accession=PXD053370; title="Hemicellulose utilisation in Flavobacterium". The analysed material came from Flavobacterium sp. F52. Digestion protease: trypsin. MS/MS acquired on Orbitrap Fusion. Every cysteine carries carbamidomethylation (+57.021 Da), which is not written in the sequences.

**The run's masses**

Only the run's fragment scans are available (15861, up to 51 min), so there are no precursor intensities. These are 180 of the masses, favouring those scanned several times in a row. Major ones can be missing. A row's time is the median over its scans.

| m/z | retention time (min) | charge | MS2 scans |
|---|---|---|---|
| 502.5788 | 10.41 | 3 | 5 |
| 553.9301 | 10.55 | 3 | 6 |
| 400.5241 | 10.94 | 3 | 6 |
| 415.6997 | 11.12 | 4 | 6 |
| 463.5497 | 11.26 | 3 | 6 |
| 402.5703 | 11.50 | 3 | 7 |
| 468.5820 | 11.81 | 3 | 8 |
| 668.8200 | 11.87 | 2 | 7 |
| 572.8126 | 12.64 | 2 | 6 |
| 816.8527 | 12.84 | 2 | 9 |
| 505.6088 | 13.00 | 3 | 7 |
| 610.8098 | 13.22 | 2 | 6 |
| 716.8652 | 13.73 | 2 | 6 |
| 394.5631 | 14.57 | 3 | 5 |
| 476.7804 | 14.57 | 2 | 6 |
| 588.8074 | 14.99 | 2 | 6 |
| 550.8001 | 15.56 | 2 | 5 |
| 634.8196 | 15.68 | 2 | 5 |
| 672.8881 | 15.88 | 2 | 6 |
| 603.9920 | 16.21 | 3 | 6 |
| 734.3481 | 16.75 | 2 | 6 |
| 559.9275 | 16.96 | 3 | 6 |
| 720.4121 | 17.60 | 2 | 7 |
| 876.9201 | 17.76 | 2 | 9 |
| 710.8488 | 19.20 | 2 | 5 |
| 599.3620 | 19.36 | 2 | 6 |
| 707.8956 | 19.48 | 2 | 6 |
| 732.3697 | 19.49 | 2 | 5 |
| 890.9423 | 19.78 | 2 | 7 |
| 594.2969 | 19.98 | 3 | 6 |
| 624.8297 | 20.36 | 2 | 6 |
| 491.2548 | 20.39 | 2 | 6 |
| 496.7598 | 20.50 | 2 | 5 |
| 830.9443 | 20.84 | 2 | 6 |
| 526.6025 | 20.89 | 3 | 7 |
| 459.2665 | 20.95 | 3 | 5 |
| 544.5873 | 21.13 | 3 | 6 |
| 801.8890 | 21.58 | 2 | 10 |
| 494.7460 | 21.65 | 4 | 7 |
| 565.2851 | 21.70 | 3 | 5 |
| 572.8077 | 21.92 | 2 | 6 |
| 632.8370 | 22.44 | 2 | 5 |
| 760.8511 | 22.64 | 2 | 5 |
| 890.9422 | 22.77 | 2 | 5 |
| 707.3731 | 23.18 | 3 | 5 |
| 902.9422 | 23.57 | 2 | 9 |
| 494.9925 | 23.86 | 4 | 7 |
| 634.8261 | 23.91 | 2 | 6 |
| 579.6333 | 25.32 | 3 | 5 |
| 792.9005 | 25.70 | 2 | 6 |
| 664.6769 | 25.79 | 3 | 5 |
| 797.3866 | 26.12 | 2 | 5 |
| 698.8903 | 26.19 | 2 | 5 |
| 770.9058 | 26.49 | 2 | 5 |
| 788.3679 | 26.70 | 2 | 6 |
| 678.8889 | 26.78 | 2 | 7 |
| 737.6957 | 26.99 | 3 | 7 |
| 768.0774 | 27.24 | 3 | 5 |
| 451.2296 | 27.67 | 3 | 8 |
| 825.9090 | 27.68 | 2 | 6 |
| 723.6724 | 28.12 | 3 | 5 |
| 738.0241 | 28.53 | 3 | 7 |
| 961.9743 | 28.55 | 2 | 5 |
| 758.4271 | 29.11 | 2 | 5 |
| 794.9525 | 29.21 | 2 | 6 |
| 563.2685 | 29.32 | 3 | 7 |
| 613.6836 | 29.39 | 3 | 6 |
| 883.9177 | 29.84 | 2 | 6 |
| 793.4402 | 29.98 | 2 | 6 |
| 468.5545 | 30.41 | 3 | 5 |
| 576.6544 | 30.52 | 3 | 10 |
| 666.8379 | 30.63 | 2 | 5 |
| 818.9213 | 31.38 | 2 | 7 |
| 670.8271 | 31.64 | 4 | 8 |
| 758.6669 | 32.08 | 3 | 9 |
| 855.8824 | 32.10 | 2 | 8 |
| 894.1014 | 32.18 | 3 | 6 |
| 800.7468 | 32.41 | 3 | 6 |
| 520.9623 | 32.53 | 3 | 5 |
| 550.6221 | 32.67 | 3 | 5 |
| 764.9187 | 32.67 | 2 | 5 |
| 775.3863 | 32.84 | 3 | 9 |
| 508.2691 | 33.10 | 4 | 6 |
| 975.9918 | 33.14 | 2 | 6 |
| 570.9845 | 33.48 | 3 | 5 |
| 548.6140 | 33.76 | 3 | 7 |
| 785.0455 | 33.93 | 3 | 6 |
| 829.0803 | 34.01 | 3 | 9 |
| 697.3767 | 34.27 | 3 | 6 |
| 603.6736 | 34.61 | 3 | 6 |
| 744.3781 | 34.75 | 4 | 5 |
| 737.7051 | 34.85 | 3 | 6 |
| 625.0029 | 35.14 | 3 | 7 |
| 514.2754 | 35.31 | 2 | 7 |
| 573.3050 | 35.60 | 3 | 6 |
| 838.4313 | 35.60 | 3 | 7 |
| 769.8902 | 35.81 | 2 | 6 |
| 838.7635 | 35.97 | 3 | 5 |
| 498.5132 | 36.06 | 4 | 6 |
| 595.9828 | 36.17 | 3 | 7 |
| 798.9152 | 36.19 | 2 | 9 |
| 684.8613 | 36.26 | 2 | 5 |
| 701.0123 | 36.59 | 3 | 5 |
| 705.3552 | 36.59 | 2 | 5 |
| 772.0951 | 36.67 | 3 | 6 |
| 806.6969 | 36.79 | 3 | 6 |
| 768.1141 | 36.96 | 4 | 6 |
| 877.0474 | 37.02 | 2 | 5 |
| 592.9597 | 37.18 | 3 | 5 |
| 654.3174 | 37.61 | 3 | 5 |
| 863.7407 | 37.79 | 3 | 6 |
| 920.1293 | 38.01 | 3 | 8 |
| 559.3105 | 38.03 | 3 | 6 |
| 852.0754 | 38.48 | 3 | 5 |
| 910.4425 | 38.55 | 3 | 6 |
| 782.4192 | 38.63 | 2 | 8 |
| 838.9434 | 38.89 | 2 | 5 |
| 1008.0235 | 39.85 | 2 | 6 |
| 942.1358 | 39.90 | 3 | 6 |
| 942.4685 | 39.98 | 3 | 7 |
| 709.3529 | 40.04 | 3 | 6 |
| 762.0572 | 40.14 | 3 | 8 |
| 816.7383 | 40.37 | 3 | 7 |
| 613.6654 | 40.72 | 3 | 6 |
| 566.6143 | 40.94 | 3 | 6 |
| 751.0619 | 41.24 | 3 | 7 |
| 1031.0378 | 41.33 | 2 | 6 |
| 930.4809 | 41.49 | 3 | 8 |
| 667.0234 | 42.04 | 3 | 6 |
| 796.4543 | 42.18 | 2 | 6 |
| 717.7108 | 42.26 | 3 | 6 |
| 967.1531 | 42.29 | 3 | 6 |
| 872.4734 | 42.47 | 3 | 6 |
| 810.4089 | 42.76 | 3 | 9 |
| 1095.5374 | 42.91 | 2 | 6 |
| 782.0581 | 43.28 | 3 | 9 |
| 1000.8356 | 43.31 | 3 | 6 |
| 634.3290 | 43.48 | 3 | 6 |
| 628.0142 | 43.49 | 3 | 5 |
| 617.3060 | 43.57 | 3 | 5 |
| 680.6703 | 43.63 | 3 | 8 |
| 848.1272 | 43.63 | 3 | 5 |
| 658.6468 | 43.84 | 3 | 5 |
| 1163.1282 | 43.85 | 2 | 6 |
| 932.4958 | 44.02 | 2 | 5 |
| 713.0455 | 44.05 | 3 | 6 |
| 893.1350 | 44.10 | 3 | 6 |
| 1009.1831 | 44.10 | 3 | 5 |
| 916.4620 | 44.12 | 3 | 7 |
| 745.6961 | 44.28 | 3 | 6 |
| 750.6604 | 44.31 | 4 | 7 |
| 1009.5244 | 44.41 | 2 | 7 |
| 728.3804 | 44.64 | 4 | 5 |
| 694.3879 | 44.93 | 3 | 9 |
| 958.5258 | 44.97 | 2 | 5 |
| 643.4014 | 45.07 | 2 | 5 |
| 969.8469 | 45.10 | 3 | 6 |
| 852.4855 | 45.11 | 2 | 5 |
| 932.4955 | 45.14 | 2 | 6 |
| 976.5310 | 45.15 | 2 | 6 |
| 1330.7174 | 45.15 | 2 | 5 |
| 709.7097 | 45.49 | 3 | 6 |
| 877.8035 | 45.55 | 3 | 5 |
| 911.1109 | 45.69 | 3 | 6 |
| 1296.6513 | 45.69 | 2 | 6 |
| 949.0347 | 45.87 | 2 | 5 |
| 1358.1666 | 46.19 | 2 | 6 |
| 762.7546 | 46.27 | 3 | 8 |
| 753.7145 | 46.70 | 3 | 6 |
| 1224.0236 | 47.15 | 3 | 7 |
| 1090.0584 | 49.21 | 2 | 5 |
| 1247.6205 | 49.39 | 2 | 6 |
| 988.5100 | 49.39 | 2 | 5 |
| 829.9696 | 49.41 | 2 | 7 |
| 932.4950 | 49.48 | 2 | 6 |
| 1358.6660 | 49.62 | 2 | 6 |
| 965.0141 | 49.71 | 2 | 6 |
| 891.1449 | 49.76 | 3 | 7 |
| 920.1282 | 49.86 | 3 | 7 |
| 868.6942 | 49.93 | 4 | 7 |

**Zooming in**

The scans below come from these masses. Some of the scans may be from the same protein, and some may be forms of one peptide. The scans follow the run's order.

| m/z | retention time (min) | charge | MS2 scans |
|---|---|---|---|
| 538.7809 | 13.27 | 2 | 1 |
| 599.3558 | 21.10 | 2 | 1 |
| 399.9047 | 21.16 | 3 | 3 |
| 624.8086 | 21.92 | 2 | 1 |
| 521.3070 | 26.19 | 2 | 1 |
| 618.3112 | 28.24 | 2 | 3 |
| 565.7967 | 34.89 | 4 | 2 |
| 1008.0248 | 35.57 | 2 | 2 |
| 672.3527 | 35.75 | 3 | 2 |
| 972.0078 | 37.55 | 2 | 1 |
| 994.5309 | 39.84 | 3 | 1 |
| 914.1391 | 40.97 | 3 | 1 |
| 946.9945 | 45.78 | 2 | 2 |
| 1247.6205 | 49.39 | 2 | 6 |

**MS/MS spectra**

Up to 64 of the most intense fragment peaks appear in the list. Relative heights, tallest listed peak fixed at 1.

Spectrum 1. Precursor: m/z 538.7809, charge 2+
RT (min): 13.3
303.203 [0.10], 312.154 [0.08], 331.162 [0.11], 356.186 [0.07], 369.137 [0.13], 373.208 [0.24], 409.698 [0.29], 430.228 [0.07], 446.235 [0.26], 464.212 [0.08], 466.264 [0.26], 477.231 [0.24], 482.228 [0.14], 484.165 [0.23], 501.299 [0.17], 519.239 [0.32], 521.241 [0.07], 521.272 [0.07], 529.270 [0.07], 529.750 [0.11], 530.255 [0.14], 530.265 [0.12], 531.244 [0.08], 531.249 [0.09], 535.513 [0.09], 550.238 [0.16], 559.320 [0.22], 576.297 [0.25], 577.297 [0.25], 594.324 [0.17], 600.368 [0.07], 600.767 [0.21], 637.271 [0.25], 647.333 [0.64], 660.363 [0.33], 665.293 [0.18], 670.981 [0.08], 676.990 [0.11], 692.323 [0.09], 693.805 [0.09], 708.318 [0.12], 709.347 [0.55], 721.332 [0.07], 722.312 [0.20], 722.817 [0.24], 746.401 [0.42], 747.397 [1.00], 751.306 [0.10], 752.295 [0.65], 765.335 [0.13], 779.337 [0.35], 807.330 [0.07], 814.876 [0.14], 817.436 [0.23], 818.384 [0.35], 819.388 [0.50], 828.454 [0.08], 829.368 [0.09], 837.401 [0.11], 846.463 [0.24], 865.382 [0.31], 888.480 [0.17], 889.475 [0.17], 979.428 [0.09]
Marked peaks: y4 at 477.231, y5 +V at 576.297, y6 +A at 647.333, y7 +V at 746.401, y8 +A at 817.436, y9 +A at 888.480, b4 at 331.162, b5 +V at 430.228, precursor-NH3++ at 530.265, y9 iso1 at 889.475
Sequences that fit:
* TSAAVAVTDNK: very high, 99%

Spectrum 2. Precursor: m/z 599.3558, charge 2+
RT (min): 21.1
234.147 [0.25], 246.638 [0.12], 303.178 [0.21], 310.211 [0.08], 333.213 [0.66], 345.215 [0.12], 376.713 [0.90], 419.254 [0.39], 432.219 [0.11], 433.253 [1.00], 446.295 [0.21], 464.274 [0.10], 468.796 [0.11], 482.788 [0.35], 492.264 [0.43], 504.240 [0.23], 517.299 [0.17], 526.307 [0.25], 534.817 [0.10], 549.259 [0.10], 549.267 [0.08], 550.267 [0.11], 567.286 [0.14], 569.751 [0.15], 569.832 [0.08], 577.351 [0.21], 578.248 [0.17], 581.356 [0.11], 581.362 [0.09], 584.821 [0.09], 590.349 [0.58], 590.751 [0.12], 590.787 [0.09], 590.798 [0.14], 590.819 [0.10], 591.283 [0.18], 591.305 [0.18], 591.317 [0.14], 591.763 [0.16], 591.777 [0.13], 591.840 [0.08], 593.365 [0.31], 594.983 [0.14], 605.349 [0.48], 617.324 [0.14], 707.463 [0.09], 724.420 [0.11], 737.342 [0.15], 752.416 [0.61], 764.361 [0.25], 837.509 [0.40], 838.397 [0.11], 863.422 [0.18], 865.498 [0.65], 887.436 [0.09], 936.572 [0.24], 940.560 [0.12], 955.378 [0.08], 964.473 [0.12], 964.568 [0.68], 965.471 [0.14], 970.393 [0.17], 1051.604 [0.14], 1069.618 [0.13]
Marked peaks: y2 +SK at 234.147, y3 +V at 333.213, y4 +I at 446.295, y5 +F at 593.365, y8 +PHI at 940.560, b4 at 492.264, b5 +I at 605.349, b5++ at 303.178, b6 +F at 752.416, b6++ at 376.713, b7 +I at 865.498, b7++ at 433.253, b8 +V at 964.568, b8++ at 482.788, b9 +S at 1051.604, b9++ at 526.307, y6-NH3++ at 345.215, b9-H2O++ at 517.299, a4 at 464.274, a5 at 577.351, a6 at 724.420, a7 at 837.509, a8 at 936.572, precursor-H2O++ at 590.349
Sequences that fit:
* RTPHIFIVSK: very high, 99%

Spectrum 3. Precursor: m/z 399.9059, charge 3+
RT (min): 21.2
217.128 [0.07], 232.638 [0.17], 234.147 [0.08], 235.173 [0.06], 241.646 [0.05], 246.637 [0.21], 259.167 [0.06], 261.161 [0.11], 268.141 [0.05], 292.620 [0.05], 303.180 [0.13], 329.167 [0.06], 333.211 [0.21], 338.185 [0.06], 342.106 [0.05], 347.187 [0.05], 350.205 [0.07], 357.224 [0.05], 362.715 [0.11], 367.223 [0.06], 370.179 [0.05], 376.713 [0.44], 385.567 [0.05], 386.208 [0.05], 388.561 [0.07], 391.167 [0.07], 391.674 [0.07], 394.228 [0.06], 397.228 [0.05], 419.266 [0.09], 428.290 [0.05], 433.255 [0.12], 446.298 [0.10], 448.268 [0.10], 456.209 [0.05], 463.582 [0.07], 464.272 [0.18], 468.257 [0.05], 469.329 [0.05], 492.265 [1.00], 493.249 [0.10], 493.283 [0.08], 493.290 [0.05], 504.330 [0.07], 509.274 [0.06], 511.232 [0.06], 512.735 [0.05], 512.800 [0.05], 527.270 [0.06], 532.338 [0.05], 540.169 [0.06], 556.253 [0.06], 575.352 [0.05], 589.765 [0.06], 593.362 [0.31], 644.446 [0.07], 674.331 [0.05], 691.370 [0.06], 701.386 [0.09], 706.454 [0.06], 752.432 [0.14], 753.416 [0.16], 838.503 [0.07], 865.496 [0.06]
The same neutral mass as scan 2, at another charge and at about the same time. The peaks in common include that scan's b6, b6++, b7, b7++, y2, y3, y4 and y5.
Marked peaks: y2 +SK at 234.147, y3 +V at 333.211, y4 +I at 446.298, y5 +F at 593.362, y6 +I at 706.454, b4 at 492.265, b4++ at 246.637, b5++ +I at 303.180, b6 +F at 752.432, b6++ at 376.713, b7 +I at 865.496, b7++ at 433.255, y4-H2O at 428.290, y5-H2O at 575.352, y9-NH3++ at 512.800, b3-NH3 at 338.185, a4 at 464.272, precursor-NH3+++ at 394.228, int IF at 261.161
Sequences that fit:
* RTPHIFIVSK: very high, 99%

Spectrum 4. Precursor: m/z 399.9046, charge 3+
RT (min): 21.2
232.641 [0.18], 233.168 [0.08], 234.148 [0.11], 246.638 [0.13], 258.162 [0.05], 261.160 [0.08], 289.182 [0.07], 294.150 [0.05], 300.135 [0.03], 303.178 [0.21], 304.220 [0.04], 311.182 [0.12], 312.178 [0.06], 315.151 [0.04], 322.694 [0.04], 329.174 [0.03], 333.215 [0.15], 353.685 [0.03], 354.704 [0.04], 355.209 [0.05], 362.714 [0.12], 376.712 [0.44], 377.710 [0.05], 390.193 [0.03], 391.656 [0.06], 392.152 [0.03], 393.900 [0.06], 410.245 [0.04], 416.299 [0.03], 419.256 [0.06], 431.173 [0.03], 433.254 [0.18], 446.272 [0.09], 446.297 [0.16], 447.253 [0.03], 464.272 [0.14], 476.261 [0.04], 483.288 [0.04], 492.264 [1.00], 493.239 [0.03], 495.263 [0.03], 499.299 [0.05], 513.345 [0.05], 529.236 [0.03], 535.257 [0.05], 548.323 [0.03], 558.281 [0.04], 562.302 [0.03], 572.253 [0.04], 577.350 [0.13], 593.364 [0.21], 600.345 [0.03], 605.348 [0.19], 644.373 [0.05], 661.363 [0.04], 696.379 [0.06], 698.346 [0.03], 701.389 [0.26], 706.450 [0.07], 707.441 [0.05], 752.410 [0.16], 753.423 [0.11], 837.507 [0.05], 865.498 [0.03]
Same precursor as scan 3 and at about the same time. Recurring here: scan 3's b6++, b7, b7++, y2, y3, y4, y5 and y6.
Marked peaks: y2 +SK at 234.148, y3 +V at 333.215, y4 +I at 446.297, y5 +F at 593.364, y6 +I at 706.450, b3 +RTP at 355.209, b4 +H at 492.264, b4++ at 246.638, b5 +I at 605.348, b5++ at 303.178, b6 +F at 752.410, b6++ at 376.712, b7 +I at 865.498, b7++ at 433.254, a4 at 464.272, a7 at 837.507, precursor-H2O+++ at 393.900, int IF at 261.160
Sequences that fit:
* RTPHIFIVSK: high, 90%

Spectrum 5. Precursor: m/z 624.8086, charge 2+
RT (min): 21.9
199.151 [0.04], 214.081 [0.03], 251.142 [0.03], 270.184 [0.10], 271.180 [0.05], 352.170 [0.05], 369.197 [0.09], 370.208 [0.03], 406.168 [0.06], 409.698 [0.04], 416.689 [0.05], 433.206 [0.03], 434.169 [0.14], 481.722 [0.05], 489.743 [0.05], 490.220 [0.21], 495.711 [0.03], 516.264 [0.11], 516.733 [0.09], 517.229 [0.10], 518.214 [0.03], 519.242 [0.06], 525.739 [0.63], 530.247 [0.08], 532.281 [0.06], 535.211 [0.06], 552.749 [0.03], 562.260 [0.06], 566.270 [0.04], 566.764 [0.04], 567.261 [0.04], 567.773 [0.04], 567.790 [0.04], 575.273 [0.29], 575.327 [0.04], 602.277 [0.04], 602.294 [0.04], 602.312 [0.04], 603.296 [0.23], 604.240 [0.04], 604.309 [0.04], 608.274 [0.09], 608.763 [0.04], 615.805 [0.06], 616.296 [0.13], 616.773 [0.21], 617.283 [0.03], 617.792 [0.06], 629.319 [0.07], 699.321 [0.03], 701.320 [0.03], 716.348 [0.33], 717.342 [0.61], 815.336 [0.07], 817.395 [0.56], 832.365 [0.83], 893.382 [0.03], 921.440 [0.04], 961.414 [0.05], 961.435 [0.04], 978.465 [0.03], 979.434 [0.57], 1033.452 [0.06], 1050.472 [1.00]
Marked peaks: y3 +HGR at 369.197, y4 +F at 516.264, y5 +S at 603.296, y6 +N at 717.342, y7 +D at 832.365, y7++ at 416.689, y8 +F at 979.434, y8++ at 490.220, y9 +A at 1050.472, y9++ at 525.739, y10++ +V at 575.273, b3 +VVA at 270.184, b5 +FD at 532.281, y3-NH3 at 352.170, y6-H2O at 699.321, y7-NH3 at 815.336, y8-H2O at 961.435, y9-NH3 at 1033.452, y9-H2O++ at 516.733, y9-NH3++ at 517.229, y10-H2O++ at 566.270, y10-NH3++ at 566.764, precursor-H2O++ at 615.805, precursor-NH3++ at 616.296, int VAFD at 433.206, y10-NH3++ iso1 at 567.261
Sequences that fit:
* VVAFDNSFHGR: very high, 99%

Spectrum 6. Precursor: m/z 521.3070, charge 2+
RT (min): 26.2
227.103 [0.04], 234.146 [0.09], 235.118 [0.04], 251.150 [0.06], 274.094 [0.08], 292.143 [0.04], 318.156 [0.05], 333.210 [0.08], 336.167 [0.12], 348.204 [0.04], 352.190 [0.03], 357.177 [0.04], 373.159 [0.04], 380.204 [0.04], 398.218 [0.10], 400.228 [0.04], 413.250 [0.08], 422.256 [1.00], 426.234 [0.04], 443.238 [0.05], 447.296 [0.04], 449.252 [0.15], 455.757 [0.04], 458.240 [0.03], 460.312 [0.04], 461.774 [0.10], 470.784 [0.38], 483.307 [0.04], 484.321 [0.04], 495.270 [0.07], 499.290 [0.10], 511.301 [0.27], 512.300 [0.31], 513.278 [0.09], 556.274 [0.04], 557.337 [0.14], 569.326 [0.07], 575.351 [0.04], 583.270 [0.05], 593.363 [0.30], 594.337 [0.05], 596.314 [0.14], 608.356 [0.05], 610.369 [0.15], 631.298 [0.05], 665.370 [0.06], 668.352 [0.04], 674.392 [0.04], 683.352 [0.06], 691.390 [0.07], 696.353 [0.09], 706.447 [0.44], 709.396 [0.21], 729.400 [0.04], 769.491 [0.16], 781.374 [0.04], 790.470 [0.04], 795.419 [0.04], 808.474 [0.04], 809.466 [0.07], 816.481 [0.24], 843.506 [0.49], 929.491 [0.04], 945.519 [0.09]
Relative to scan 4, this peptide measures about 156.09 Da lighter. Recurring here: that scan's y2, y3, y5 and y6. Moved by the same mass: that scan's b4 to 336.167 (b3 here), b5 to 449.252 (b4 here), b6 to 596.314 (b5 here), b7 to 709.396 (b6 here).
Marked peaks: y2 +SK at 234.146, y3 +V at 333.210, y5 +FI at 593.363, y6 +I at 706.447, y7 +H at 843.506, y7++ at 422.256, y8++ +P at 470.784, b3 +TPH at 336.167, b4 +I at 449.252, b5 +F at 596.314, b6 +I at 709.396, b7 +V at 808.474, y5-H2O at 575.351, y7-H2O++ at 413.250, y8-H2O++ at 461.774, b3-H2O at 318.156, b6-H2O at 691.390, b7-H2O at 790.470, precursor-H2O++ at 512.300, int PH at 235.118, int HI at 251.150, int PHI at 348.204, int HIF at 398.218, int PHIF at 495.270, int HIFI at 511.301, int PHIFI at 608.356
Sequences that fit:
* TPHIFIVSK: very high, 99%

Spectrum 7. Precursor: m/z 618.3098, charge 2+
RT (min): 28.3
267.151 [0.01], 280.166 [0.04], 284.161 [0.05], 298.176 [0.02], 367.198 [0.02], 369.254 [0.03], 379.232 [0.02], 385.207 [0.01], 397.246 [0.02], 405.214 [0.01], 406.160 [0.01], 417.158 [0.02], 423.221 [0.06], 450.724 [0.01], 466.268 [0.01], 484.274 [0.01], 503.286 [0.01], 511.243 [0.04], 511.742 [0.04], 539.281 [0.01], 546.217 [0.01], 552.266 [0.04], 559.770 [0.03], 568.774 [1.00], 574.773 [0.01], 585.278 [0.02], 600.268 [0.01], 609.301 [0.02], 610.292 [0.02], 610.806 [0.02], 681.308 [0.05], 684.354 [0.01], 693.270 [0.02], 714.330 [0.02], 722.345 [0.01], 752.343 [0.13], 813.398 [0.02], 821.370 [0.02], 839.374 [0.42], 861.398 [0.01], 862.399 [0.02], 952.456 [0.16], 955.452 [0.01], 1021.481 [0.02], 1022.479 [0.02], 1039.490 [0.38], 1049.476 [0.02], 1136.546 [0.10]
Marked peaks: y3 +FEK at 423.221, y4 +E at 552.266, y5 +E at 681.308, y6 +A at 752.343, y7 +S at 839.374, y8 +I at 952.456, y9 +S at 1039.490, y10 +P at 1136.546, y10++ at 568.774, b3 +VPS at 284.161, b4 +I at 397.246, b5 +S at 484.274, b7 +AE at 684.354, b8 +E at 813.398, y3-H2O at 405.214, y7-H2O at 821.370, y9-H2O at 1021.481, y9-H2O++ at 511.243, y9-NH3++ at 511.742, y10-H2O++ at 559.770, b4-H2O at 379.232, b5-H2O at 466.268, precursor-H2O++ at 609.301, int PSI-H2O at 280.166, int PSI at 298.176, int PSIS at 385.207, int EEF at 406.160, int SAEE at 417.158, y9-H2O iso1 at 1022.479
Sequences that fit:
* VPSISAEEFEK: very high, 99%

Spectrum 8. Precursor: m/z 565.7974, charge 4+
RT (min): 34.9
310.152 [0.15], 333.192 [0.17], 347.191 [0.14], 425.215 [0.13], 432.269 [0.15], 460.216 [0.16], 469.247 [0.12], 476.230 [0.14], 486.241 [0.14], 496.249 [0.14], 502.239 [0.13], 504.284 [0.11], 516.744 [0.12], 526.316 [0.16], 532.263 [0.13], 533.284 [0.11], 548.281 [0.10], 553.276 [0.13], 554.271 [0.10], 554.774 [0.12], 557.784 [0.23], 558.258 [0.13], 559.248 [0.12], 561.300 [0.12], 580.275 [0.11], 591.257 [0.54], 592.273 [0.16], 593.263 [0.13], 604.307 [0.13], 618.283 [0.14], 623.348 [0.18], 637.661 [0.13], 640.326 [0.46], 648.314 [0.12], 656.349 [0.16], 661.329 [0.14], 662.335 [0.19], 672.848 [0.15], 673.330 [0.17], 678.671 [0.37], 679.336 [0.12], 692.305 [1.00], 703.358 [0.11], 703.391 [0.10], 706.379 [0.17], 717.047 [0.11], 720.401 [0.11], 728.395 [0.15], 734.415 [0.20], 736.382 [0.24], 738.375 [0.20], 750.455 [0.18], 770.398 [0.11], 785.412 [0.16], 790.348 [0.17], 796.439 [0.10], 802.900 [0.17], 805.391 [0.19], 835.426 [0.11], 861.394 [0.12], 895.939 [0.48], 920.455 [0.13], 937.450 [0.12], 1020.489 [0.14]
Marked peaks: y3 +AEK at 347.191, y4 +E at 476.230, y5 +D at 591.257, y6 +T at 692.305, y7 +L at 805.391, y8++ +N at 460.216, y13++ at 738.375, y14++ +E at 802.900, y15++ +W at 895.939, y16+++ +K at 640.326, y17+++ +N(deam) at 678.671, b6 at 785.412, b12++ at 728.395, b17+++ at 662.335, y12-NH3++ at 673.330, precursor-H2O++++ at 561.300, int N(deam)KWE at 559.248
Sequences that fit:
* LIN(deam)KWEIDKISNLTDEAEK: high, 90%

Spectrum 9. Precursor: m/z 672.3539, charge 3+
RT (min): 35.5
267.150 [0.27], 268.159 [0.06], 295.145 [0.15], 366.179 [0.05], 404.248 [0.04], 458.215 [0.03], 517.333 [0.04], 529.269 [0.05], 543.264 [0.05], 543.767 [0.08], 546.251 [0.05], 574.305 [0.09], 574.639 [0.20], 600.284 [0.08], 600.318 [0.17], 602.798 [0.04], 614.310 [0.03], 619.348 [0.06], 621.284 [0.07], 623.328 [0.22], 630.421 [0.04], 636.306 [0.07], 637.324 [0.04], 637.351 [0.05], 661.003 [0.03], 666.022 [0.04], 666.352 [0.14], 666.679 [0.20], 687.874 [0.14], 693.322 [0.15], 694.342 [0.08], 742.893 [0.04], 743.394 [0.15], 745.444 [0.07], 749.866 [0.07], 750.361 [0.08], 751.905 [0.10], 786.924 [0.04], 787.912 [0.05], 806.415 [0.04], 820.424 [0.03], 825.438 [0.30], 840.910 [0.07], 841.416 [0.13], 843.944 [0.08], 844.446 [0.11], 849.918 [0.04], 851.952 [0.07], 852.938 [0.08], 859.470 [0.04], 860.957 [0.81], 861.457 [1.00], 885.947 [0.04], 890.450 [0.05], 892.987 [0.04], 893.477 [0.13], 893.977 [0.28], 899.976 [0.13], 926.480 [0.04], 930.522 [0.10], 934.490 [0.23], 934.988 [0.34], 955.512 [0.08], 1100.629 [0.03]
Marked peaks: y4 at 404.248, y5 +I at 517.333, y6 +I at 630.421, y7 +D at 745.444, y9 +NA at 930.522, y11 +GI at 1100.629, y12++ +H at 619.348, y13++ +H at 687.874, y14++ +Q at 751.905, y15++ +F at 825.438, y16++ +A at 860.957, y16+++ at 574.305, y17++ +F at 934.490, y17+++ at 623.328, b2 +FF at 295.145, b3 +A at 366.179, b7++ at 458.215, b9++ +GI at 543.264, b10++ +N at 600.284, b12++ +AD at 693.322, b13++ +I at 749.866, b14++ +I at 806.415, b15++ +S at 849.918, y14-H2O++ at 742.893, y14-NH3++ at 743.394, y16-H2O++ at 851.952, b15-H2O++ at 840.910, b15-NH3++ at 841.416, b16-H2O++ at 890.450, a2 at 267.150, precursor-H2O+++ at 666.352, precursor-NH3+++ at 666.679, b13++ iso1 at 750.361, y16++ iso1 at 861.457, y17++ iso1 at 934.988
Sequences that fit:
* FFAFQHHGINADIISVAK: very high, 99%

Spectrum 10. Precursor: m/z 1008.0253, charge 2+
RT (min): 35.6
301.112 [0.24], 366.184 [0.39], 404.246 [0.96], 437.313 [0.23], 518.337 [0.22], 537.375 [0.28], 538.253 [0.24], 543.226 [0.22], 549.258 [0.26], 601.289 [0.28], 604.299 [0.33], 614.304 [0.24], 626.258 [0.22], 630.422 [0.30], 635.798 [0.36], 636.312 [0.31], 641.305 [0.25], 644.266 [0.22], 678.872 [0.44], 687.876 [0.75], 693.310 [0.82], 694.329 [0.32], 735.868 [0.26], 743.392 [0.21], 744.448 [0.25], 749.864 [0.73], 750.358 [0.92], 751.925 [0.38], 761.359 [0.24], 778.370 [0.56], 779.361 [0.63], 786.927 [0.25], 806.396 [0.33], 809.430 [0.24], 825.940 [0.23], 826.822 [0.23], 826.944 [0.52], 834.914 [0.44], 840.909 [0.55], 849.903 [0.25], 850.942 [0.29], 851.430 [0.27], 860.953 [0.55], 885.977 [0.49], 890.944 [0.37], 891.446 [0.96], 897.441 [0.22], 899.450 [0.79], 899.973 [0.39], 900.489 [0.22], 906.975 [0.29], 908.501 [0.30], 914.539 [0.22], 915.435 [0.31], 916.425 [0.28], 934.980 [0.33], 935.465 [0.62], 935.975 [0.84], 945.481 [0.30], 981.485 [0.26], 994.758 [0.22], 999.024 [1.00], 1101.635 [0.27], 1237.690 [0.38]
Same neutral mass as scan 9, in a different charge state and at about the same time. Shared peaks include that scan's b3, b12++, b13++, y4, y6, y13++ and y16++.
Marked peaks: y4 at 404.246, y6 +II at 630.422, y12 at 1237.690, y13++ +H at 687.876, y16++ +AFQ at 860.953, b3 +FFA at 366.184, b5 +FQ at 641.305, b6 +H at 778.370, b7 +H at 915.435, b11++ at 635.798, b12++ +D at 693.310, b13++ +I at 749.864, b14++ +I at 806.396, b16++ +SV at 899.450, b17++ +A at 934.980, y13-H2O++ at 678.872, y14-NH3++ at 743.392, b15-H2O++ at 840.909, b16-NH3++ at 890.944, precursor-H2O++ at 999.024, int NAD at 301.112
Sequences that fit:
* FFAFQHHGINADIISVAK: very high, 99%

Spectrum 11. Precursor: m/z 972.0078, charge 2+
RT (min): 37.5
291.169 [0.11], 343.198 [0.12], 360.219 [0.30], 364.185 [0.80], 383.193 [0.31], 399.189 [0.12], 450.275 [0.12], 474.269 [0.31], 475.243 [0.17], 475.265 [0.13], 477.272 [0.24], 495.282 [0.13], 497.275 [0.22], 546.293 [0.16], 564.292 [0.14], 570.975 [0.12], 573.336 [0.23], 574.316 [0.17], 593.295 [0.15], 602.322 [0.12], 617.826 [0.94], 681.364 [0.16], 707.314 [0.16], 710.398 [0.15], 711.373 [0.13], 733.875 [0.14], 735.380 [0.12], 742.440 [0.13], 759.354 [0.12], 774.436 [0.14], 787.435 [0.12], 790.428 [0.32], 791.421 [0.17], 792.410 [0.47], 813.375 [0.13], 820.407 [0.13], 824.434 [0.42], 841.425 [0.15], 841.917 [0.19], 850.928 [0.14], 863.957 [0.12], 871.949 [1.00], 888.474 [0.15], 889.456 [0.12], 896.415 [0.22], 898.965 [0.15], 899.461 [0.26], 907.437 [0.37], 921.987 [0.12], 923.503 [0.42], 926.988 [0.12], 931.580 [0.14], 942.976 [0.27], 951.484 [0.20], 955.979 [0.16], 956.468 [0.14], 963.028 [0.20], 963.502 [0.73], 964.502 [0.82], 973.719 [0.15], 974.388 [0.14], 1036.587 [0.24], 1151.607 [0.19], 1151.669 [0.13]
Marked peaks: y3 +NVK at 360.219, y4 +N at 474.269, y5 +V at 573.336, y6 +H at 710.398, y7 +N at 824.434, y8 +V at 923.503, y9 +I at 1036.587, y10 +D at 1151.607, y13++ +SDL at 733.875, y14++ +L at 790.428, y15++ +Y at 871.949, b3 +TVY at 364.185, b4 +L at 477.272, b5 +S at 564.292, b7 +DL at 792.410, b8 +D at 907.437, b13++ at 735.380, b16++ +NNV at 898.965, y3-NH3 at 343.198, y12-H2O++ at 681.364, b5-H2O at 546.293, precursor-H2O++ at 963.028, precursor-NH3++ at 963.502, b16++ iso1 at 899.461
Sequences that fit:
* TVYLSDLDIVNHVNNVK: very high, 99%

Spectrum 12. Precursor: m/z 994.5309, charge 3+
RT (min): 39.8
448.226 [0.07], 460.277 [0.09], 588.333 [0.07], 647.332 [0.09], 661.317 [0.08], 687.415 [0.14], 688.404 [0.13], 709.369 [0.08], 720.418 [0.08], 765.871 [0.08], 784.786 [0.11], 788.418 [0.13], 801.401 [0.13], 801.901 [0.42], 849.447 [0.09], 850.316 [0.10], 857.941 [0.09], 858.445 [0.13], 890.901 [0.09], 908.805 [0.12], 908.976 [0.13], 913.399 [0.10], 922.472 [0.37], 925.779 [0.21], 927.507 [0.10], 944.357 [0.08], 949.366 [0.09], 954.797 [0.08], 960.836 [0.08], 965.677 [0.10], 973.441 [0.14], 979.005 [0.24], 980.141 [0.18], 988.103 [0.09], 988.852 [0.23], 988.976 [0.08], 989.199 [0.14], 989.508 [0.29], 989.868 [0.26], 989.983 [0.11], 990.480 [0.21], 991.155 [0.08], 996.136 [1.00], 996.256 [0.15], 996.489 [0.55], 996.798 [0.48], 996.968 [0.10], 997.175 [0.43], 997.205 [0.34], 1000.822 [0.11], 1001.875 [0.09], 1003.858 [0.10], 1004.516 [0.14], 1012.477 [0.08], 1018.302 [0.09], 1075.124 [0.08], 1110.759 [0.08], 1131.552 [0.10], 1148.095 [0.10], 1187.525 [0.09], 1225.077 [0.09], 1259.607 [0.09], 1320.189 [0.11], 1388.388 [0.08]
Marked peaks: y5 at 588.333, y6 +V at 687.415, b7 at 849.447, b14++ at 801.401, b15++ +I at 857.941, b17++ +QN at 979.005, b20++ +PLQ at 1148.095, precursor-NH3+++ at 988.852, b15++ iso1 at 858.445
Sequences that fit:
* LKNQIDHLGFYSNAIQNPLQVELAQK: very low, 30%
* LKNQLDHLGFYSNAIQNPLQVELAQK: very low, 30%
The I/L forms fit the peaks equally well.

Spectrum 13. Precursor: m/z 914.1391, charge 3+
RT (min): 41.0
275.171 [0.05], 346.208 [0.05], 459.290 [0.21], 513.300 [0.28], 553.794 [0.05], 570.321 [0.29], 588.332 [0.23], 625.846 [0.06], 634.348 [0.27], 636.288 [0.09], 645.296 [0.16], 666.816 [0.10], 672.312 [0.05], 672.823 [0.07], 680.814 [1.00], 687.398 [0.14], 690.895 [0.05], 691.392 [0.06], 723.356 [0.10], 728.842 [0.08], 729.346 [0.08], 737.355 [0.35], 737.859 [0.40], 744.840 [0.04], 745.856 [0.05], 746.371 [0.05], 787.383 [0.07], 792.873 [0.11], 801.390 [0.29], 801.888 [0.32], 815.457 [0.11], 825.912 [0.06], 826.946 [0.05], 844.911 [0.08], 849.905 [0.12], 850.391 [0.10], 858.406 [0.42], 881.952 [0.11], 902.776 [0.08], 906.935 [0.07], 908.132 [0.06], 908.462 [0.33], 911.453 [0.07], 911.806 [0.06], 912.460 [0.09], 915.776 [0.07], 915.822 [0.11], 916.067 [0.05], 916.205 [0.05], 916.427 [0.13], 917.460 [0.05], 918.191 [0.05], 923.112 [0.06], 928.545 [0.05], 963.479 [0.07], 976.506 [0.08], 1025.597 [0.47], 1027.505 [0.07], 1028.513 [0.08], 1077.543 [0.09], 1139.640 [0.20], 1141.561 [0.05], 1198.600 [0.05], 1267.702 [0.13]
Marked peaks: y2 +QK at 275.171, y3 +A at 346.208, y4 +L at 459.290, y5 +E at 588.332, y6 +V at 687.398, y7 +Q at 815.457, y8 +L at 928.545, y9 +P at 1025.597, y9++ at 513.300, y10 +N at 1139.640, y10++ at 570.321, y11 +Q at 1267.702, y11++ at 634.348, y12++ +I at 690.895, y15++ +SNA at 826.946, b11++ at 645.296, b12++ +A at 680.814, b13++ +I at 737.355, b14++ +Q at 801.390, b15++ +N at 858.406, b16++ +P at 906.935, b17++ +L at 963.479, b18++ +Q at 1027.505, b20++ +VE at 1141.561, y11-NH3++ at 625.846, b11-H2O++ at 636.288, b12-NH3++ at 672.312, b13-NH3++ at 728.842, b14-NH3++ at 792.873, b15-NH3++ at 849.905, precursor-H2O+++ at 908.132, precursor-NH3+++ at 908.462, y12++ iso1 at 691.392, b13-NH3++ iso1 at 729.346, b13++ iso1 at 737.859, b14++ iso1 at 801.888
Sequences that fit:
* NQIDHLGFYSNAIQNPLQVELAQK: low, 50%
* NQLDHLGFYSNAIQNPLQVELAQK: low, 50%
The I/L forms fit the peaks equally well.

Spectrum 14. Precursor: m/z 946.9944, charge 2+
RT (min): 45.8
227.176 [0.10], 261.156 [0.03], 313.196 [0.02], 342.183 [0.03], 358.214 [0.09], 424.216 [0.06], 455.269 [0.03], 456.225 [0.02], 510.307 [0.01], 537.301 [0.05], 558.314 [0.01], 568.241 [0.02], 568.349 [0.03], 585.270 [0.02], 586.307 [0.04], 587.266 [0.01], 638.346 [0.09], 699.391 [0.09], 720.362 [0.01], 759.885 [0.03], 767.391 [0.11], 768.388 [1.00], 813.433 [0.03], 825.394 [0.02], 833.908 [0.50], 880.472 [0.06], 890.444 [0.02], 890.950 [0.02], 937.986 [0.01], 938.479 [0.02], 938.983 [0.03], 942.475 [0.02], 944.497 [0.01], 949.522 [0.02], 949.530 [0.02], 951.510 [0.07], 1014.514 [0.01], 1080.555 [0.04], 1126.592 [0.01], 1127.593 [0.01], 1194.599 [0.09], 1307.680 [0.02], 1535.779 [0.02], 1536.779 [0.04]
Marked peaks: y2 +NK at 261.156, y3 +Y at 424.216, y4 +L at 537.301, y5 +T at 638.346, y6 +E at 767.391, y7 +I at 880.472, y8 +A at 951.510, y9 +E at 1080.555, y10 +N at 1194.599, y11 +L at 1307.680, y13 +PM at 1535.779, y13++ at 768.388, y14++ +M at 833.908, y15++ +L at 890.444, b2 +IL at 227.176, b3 +M at 358.214, b4 +P at 455.269, b5 +M at 586.307, b6 +L at 699.391, b7 +N at 813.433, b8 +E at 942.475, b10 +AI at 1126.592, y13-NH3++ at 759.885, y14-NH3++ at 825.394, a5 at 558.314, precursor-H2O++ at 937.986, precursor-NH3++ at 938.479, int LMP at 342.183, int PMLN at 456.225, int PMLNE at 585.270, y15++ iso1 at 890.950, precursor-NH3++ iso1 at 938.983, b10 iso1 at 1127.593, y13 iso1 at 1536.779
Sequences that fit:
* ILMPMLNEAIETLYNK: very high, 99%

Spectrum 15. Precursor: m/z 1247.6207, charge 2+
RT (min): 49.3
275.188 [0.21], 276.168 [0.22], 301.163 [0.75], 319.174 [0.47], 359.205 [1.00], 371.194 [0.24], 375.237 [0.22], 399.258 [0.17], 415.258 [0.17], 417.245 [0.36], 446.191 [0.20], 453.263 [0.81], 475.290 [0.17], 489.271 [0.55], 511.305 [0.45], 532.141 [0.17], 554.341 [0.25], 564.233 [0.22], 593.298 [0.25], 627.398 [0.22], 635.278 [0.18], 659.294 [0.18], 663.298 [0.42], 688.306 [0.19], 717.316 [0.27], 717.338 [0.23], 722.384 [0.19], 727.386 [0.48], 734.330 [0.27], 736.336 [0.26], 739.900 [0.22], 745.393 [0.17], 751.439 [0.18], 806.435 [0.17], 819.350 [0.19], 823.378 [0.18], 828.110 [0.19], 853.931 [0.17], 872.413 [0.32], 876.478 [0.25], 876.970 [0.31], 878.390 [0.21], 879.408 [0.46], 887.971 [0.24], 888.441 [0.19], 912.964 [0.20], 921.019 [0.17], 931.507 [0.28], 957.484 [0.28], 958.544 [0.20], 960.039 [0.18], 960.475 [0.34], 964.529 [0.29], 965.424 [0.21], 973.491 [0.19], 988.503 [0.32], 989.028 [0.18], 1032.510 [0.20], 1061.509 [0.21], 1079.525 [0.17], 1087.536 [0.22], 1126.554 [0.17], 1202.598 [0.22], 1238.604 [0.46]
Marked peaks: y2 +TR at 276.168, y3 +V at 375.237, y4 +N at 489.271, y8 at 960.475, y10 +EL at 1202.598, b5 at 564.233, b6 +V at 663.298, b7 +A at 734.330, b9 +GS at 878.390, b10 +S at 965.424, y18-NH3++ at 957.484, precursor-H2O++ at 1238.604, int EAVA at 371.194, int SITI at 415.258
Sequences that fit:
* TFDEAVAGSSITIELENDINVTR: high, 90%

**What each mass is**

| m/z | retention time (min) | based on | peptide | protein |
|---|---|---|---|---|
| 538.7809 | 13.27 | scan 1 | TSAAVAVTDNK | Aminotransferase (A0A444W0C3) |
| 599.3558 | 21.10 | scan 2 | RTPHIFIVSK | Peroxiredoxin (A0ABY0M1R1) |
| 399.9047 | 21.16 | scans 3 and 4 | RTPHIFIVSK | Peroxiredoxin (A0ABY0M1R1) |
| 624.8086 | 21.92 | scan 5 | VVAFDNSFHGR | Aminotransferase (A0A444W0C3) |
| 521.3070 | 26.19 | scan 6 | TPHIFIVSK | Peroxiredoxin (A0ABY0M1R1) |
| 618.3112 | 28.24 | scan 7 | VPSISAEEFEK | - |
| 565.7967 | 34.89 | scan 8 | LIN(deam)KWEIDKISNLTDEAEK | - |
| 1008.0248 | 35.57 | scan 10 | FFAFQHHGINADIISVAK | Aminotransferase (A0A444W0C3) |
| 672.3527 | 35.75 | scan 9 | FFAFQHHGINADIISVAK | Aminotransferase (A0A444W0C3) |
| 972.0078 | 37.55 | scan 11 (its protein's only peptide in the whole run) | TVYLSDLDIVNHVNNVK | Acyl-ACP thioesterase (A0ABY0LRP2) (rests on one peptide) |
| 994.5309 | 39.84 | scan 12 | LKNQIDHLGFYSNAIQNPLQVELAQK (only a guess) | Aminotransferase (A0A444W0C3), if the peptide is right |
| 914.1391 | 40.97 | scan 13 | NQIDHLGFYSNAIQNPLQVELAQK (I or L uncertain) | Aminotransferase (A0A444W0C3) |
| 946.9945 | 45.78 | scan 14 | ILMPMLNEAIETLYNK | - |
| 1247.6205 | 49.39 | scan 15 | TFDEAVAGSSITIELENDINVTR | - |

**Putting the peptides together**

- Scans 1, 5, 9, 10 and 13: 4 peptides of Aminotransferase (NU08_2004, A0A444W0C3, Flavobacterium anhuiense). These scans cover residues 55-78, 116-137 and 220-237 of its 379 residues. Scan 12 may belong here too.
- Scans 2, 3, 4 and 6: 2 peptides of Peroxiredoxin (SAMN02927916_4089, A0ABY0M1R1, Flavobacterium anhuiense). These scans cover residues 136-145 of its 204 residues.